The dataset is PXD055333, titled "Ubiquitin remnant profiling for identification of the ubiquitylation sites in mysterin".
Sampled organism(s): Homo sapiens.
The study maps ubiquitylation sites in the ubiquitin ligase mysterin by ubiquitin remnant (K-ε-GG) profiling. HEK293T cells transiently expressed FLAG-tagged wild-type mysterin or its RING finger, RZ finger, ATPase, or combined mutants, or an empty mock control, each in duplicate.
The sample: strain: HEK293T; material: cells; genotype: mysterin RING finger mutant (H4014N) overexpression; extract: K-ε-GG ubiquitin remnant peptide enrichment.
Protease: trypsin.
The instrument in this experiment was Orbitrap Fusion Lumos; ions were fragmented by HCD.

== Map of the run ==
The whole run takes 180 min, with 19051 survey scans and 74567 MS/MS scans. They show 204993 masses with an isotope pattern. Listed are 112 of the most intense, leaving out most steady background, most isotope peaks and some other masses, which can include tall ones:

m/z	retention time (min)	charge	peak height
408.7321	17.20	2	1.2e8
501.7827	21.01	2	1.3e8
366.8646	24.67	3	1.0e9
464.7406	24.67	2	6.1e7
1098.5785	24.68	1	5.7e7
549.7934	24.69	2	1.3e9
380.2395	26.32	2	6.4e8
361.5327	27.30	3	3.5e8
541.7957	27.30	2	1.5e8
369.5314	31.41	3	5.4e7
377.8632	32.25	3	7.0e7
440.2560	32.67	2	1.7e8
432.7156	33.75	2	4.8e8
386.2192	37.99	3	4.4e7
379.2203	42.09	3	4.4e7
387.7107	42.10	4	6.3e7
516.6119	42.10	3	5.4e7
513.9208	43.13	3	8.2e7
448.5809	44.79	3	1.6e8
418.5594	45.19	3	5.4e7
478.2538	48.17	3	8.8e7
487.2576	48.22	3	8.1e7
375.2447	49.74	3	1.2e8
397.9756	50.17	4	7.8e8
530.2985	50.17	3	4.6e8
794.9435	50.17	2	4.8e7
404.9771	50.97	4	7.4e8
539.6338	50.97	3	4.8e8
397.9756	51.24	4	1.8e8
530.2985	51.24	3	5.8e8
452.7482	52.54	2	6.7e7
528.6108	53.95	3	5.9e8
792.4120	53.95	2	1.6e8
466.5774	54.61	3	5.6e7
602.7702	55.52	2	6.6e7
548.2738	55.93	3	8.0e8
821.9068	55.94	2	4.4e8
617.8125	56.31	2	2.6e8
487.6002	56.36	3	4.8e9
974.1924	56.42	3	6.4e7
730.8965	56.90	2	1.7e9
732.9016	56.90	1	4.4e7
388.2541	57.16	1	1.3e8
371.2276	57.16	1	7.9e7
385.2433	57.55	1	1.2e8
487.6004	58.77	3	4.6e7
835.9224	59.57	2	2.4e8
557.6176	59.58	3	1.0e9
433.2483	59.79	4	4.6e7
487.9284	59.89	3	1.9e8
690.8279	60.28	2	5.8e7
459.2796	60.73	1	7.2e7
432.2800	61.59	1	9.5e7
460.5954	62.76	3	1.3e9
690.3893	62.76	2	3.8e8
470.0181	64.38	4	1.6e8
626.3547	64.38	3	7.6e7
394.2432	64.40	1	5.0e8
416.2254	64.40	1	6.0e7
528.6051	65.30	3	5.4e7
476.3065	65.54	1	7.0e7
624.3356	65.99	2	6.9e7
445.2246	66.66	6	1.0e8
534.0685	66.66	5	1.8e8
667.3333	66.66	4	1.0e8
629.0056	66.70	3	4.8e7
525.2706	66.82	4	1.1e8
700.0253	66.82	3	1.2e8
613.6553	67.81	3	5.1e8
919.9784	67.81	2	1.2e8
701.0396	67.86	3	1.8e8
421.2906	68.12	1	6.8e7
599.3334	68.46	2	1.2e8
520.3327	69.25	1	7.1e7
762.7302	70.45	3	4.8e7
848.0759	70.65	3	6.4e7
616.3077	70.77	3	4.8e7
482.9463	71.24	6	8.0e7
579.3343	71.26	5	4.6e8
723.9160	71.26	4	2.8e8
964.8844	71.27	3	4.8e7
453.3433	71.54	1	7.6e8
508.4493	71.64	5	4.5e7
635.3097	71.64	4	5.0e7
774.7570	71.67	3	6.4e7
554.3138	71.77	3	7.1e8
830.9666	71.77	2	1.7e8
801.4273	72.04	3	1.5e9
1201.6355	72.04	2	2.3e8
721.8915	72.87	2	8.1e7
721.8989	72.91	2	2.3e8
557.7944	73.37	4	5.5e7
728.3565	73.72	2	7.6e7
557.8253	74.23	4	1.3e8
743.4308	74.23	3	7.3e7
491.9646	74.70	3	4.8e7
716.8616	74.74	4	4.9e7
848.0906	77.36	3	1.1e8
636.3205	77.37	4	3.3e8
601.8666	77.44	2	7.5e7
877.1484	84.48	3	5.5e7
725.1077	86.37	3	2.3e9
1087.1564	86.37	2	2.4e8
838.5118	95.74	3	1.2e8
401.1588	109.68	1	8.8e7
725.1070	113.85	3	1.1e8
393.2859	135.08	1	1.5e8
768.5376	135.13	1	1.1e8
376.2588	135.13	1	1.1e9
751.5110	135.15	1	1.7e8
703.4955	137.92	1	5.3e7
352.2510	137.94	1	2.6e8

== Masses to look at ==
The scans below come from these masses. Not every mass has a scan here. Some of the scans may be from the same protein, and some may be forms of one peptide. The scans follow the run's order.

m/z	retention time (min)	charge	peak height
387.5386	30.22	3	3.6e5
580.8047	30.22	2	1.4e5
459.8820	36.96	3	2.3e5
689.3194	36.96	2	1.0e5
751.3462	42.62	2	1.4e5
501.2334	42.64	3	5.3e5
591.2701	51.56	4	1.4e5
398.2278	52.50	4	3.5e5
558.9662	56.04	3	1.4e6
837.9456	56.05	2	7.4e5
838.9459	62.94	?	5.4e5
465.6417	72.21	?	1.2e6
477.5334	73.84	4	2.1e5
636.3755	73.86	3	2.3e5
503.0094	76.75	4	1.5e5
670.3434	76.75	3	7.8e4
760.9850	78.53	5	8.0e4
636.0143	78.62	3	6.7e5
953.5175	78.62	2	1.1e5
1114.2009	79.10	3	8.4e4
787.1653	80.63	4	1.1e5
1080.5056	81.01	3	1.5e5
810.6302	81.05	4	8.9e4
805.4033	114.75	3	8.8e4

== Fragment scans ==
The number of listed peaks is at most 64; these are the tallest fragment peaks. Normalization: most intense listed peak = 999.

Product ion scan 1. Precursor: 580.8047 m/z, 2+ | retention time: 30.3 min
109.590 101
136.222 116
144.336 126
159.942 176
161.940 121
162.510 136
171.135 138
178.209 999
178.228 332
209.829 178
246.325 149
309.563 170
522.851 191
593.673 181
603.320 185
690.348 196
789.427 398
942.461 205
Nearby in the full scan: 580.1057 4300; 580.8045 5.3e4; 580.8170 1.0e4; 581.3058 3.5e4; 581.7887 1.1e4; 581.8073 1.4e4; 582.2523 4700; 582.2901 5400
Interpreted peaks:
ion	m/z
y6	603.320
y7	690.348
y8	789.427
First choice: EK(gg)VSGQVGSR (prob. 0.90)

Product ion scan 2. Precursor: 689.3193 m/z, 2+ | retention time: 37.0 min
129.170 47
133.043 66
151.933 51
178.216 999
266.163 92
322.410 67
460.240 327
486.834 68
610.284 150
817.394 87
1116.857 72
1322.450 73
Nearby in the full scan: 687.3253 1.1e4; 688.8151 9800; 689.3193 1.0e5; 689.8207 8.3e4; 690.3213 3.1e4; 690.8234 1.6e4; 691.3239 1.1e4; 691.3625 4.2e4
Interpreted peaks:
ion	m/z
y4	460.240
y7	817.394
y9^2+	610.284
imm C(cam)	133.043
First choice: SAC(cam)K(gg)EDIPSEK (prob. 0.90)

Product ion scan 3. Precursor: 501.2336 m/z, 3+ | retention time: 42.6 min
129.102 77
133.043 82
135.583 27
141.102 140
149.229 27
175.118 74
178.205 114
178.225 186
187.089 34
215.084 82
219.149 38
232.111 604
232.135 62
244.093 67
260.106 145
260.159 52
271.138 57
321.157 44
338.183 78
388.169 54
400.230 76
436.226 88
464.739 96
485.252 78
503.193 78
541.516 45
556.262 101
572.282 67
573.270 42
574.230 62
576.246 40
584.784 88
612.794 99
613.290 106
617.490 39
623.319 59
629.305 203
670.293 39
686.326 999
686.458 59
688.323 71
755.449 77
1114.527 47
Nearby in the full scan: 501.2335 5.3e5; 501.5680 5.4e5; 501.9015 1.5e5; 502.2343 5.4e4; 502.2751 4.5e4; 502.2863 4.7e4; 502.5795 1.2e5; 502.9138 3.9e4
Interpreted peaks:
ion	m/z
y1	175.118
y2	338.183
y3	485.252
y4	572.282
y5	629.305
y6	686.326
y7^2+	464.739
y9	1114.527
b2	260.106
b3	388.169
b4	503.193
b5	574.230
y2-NH3	321.157
y10-H2O^2+	612.794
y10-NH3^2+	613.290
a1	133.043
a2	232.111
int QD	244.093
First choice: C(cam)VQDAK(gg)GGSFYR (prob. 0.99)

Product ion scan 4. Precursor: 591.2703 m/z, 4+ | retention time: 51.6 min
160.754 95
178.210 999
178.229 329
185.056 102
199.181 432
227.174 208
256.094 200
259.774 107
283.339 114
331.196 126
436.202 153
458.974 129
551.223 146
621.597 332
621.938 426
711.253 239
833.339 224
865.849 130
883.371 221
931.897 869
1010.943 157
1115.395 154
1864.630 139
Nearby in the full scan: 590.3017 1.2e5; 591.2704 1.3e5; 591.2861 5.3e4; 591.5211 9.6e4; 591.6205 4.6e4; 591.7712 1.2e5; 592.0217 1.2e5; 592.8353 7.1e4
Interpreted peaks:
ion	m/z
y3	436.202
y4	551.223
y5	711.253
y9	1115.395
y14^2+	883.371
y15^2+	931.897
y15^3+	621.597
y17^2+	1010.943
b2	227.174
a2	199.181
y15^3+ isotope	621.938
First choice: ILDSAPTGIK(gg)HDGTMC(cam)DTC(cam)R (prob. 0.90)

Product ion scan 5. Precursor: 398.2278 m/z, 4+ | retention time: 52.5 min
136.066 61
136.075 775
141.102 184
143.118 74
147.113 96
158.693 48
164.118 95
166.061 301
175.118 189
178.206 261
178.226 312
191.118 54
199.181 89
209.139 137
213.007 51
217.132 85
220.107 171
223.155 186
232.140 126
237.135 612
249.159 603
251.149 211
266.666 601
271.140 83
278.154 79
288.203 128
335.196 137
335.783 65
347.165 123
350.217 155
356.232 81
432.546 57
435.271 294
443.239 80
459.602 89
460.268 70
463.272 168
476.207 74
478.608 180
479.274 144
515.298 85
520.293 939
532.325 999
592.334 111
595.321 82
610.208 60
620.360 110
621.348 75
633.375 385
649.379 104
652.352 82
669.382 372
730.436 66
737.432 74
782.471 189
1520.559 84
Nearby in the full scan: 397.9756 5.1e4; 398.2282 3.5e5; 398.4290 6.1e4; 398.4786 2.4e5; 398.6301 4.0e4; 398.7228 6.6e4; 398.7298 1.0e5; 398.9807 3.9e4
Interpreted peaks:
ion	m/z
y1	175.118
y2	288.203
y3	435.271
y4	532.325
y4^2+	266.666
y5	669.382
y5^2+	335.196
y6	782.471
b2	237.135
b3	350.217
y4-NH3	515.298
y5-NH3	652.352
a2	209.139
First choice: VHLSEK(gg)IHPFIR (prob. 0.99)

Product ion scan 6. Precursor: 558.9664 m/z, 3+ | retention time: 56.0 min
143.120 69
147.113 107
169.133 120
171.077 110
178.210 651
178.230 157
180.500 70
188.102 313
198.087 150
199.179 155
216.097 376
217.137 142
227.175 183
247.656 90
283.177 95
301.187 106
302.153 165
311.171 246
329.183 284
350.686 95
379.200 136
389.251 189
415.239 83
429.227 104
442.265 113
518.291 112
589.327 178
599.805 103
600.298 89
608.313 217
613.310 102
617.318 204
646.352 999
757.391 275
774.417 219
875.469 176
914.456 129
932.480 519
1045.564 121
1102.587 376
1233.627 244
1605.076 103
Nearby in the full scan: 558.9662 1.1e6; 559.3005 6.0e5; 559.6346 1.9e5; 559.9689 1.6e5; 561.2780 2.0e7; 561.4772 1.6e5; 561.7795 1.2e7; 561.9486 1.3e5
Interpreted peaks:
ion	m/z
y1	147.113
y2	389.251
y3	518.291
y4	589.327
y5	646.352
y6	774.417
y8	932.480
y9	1045.564
y10	1102.587
y11	1233.627
y11^2+	617.318
b2	216.097
b3	329.183
b4	442.265
y6-NH3	757.391
y6-NH3^2+	379.200
y7-H2O^2+	429.227
y11-H2O^2+	608.313
b2-H2O	198.087
b3-H2O	311.171
a2	188.102
a3	301.187
int LI-CO	199.179
int LI	227.175
int IMG	302.153
int LIMG	415.239
First choice: NTLIMGLGTQGAEK(gg)K (prob. 0.99)

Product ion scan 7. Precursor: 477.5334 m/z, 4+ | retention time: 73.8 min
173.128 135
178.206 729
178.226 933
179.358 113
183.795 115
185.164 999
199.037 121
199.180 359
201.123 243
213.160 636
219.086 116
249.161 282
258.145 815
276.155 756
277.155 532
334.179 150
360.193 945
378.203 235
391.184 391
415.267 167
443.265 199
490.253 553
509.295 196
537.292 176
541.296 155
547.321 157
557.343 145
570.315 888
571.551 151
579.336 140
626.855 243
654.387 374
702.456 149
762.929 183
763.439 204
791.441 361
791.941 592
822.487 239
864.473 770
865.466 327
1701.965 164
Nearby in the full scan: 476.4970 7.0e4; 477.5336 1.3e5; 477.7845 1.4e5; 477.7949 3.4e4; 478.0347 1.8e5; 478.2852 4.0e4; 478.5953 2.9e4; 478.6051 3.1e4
Interpreted peaks:
ion	m/z
y2	276.155
y3	391.184
y4	490.253
y9^2+	570.315
y10^2+	626.855
y12^2+	791.441
b2	213.160
y2-H2O	258.145
a2	185.164
int PRPW	537.292
y12^2+ isotope	791.941
First choice: VLLSK(gg)LPRPWIVDEK (prob. 0.99)

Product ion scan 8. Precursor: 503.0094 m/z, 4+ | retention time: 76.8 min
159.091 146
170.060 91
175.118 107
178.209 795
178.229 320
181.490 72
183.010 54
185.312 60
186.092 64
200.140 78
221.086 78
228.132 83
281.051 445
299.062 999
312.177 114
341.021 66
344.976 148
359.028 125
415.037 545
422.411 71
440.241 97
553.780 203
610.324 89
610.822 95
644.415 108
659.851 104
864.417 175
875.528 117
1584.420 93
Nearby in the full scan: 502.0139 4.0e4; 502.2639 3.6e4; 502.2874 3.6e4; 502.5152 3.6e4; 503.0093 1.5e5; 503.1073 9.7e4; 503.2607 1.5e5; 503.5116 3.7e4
Interpreted peaks:
ion	m/z
y1	175.118
y2	312.177
y3	440.241
y6	864.417
y7^2+	553.780
y8^2+	610.324
y9^2+	659.851
imm W	159.091
y8^2+ isotope	610.822
First choice: WLNYGGVIK(gg)NYFQHR (prob. 0.99)

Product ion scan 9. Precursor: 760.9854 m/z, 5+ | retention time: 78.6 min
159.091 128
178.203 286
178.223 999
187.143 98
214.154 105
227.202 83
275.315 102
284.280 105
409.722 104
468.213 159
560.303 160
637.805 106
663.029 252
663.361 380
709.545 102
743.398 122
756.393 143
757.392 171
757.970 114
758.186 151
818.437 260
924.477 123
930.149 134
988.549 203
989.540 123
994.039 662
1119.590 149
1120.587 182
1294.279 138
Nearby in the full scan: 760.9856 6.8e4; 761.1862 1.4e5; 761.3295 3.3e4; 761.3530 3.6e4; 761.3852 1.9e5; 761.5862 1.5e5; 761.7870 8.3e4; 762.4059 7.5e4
Interpreted peaks:
ion	m/z
y8	818.437
y8^2+	409.722
y10	988.549
y11	1119.590
y11^2+	560.303
y18^2+	994.039
y18^3+	663.029
y7-H2O	743.398
b4-NH3	468.213
a2	214.154
precursor-H2O^5+	757.392
imm W	159.091
y18^3+ isotope	663.361
y11 isotope	1120.587
First choice: QLQDMQDVGKVDAAWEPSK(gg)NTLIMGLGTQGAEKK (prob. 0.60)

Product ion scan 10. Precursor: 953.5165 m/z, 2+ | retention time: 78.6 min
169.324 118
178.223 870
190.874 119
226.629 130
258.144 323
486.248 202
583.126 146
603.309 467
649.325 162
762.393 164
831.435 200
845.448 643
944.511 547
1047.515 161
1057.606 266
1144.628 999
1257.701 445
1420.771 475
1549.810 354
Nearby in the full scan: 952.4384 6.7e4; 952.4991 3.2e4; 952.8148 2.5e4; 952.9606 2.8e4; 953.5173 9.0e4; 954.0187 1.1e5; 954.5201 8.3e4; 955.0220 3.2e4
Interpreted peaks:
ion	m/z
y6	603.309
y7	845.448
y8	944.511
y9	1057.606
y10	1144.628
y11	1257.701
y12	1420.771
y13	1549.810
b3	258.144
b5	486.248
b6	649.325
b7	762.393
b8-H2O	831.435
First choice: SGIVEYLSLVK(gg)GGQDVK (prob. 0.99)

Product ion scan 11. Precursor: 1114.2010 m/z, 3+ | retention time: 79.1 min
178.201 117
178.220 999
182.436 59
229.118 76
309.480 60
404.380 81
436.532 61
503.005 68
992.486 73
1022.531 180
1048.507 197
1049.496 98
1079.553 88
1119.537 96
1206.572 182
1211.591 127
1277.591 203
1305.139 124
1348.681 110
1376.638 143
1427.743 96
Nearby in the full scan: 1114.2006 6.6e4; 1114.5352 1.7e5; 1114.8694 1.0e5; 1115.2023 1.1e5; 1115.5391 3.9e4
Interpreted peaks:
ion	m/z
y11	1048.507
y12	1119.537
y13	1206.572
y14	1277.591
y21^2+	1022.531
y22^2+	1079.553
y24^2+	1211.591
b2	229.118
First choice: VEVC(cam)GTSWTYNPAAVSK(gg)VASAGSAISNASGER (prob. 0.90)

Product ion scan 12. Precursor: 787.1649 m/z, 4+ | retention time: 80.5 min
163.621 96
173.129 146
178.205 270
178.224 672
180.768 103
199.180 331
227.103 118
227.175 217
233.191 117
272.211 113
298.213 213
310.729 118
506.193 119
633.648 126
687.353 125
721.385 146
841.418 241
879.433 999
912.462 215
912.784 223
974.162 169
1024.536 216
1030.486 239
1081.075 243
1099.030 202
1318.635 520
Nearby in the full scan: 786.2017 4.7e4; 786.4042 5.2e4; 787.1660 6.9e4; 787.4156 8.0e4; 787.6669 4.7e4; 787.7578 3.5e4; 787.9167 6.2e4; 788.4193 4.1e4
Interpreted peaks:
ion	m/z
y7	841.418
y21^2+	1318.635
y21^3+	879.433
y22^3+	912.462
b2	227.175
b3	298.213
a2	199.180
int PE	227.103
First choice: ILALVPETIHDELQQSFQK(gg)SHNSLQR (prob. 0.60)

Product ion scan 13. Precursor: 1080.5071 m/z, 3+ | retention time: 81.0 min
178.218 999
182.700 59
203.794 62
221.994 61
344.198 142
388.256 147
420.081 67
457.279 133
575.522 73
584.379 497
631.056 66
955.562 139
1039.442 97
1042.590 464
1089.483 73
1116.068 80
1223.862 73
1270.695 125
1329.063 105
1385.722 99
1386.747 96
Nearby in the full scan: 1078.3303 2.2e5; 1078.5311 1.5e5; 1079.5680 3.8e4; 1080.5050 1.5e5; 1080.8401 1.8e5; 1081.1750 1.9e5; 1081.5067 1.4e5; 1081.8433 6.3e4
Interpreted peaks:
ion	m/z
y3	388.256
y5	584.379
y9	955.562
y10	1042.590
y12	1270.695
y13	1385.722
b3	344.198
b4	457.279
First choice: VPFIMC(cam)C(cam)GGK(gg)SSEDATDDISSGNIPVLQK (prob. 0.90)

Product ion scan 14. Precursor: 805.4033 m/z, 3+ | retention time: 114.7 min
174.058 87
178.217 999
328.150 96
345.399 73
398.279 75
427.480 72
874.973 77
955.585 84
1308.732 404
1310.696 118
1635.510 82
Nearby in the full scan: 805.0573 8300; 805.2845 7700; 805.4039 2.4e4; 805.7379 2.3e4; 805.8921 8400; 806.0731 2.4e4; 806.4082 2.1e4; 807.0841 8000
Interpreted peaks:
ion	m/z
y9	1308.732
y13^2+	874.973
b1	174.058
int PTE	328.150
First choice: (ac)-METFDPTELPELLK(gg)LYYR (prob. 0.60)

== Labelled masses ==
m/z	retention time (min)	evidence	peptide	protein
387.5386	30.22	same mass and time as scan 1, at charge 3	EK(gg)VSGQVGSR	MIB1
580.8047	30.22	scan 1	EK(gg)VSGQVGSR	MIB1
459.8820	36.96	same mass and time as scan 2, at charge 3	SAC(cam)K(gg)EDIPSEK	PEA15
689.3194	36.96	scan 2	SAC(cam)K(gg)EDIPSEK	PEA15
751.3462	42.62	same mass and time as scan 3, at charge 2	C(cam)VQDAK(gg)GGSFYR	MIB1
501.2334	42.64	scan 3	C(cam)VQDAK(gg)GGSFYR	MIB1
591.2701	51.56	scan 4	ILDSAPTGIK(gg)HDGTMC(cam)DTC(cam)R	MIB1
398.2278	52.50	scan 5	VHLSEK(gg)IHPFIR	PRIM1
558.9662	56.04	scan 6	NTLIMGLGTQGAEK(gg)K	MIB1
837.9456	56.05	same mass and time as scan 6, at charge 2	NTLIMGLGTQGAEK(gg)K	MIB1
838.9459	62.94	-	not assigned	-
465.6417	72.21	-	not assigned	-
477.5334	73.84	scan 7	VLLSK(gg)LPRPWIVDEK	MIB1
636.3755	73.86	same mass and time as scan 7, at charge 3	VLLSK(gg)LPRPWIVDEK	MIB1
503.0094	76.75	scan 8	WLNYGGVIK(gg)NYFQHR	PRIM1
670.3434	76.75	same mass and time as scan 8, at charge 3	WLNYGGVIK(gg)NYFQHR	PRIM1
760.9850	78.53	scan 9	QLQDMQDVGKVDAAWEPSK(gg)NTLIMGLGTQGAEKK (uncertain)	MIB1, if the peptide is right
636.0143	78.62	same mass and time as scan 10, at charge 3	SGIVEYLSLVK(gg)GGQDVK	PRIM1
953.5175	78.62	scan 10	SGIVEYLSLVK(gg)GGQDVK	PRIM1
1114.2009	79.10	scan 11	VEVC(cam)GTSWTYNPAAVSK(gg)VASAGSAISNASGER	MIB1
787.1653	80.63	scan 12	ILALVPETIHDELQQSFQK(gg)SHNSLQR (uncertain)	PRIM1, if the peptide is right
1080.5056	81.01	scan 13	VPFIMC(cam)C(cam)GGK(gg)SSEDATDDISSGNIPVLQK	MIB1
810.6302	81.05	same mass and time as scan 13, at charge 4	VPFIMC(cam)C(cam)GGK(gg)SSEDATDDISSGNIPVLQK	MIB1
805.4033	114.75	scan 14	(ac)-METFDPTELPELLK(gg)LYYR (uncertain)	PRIM1, if the peptide is right

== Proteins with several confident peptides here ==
- Scans 1, 3, 4, 6, 7, 11 and 13: 7 peptides of E3 ubiquitin-protein ligase MIB1 (MIB1, Q86YT6). These scans cover residues 70-89, 217-228, 383-414, 614-628, 736-750, 795-804 and 908-936 of its 1006 residues. Scan 9 may belong here too.
- Scans 5, 8 and 10: 3 peptides of DNA primase small subunit (PRIM1, P49642). These scans cover residues 29-43, 183-199 and 202-213 of its 420 residues. Scans 12 and 14 may belong here too.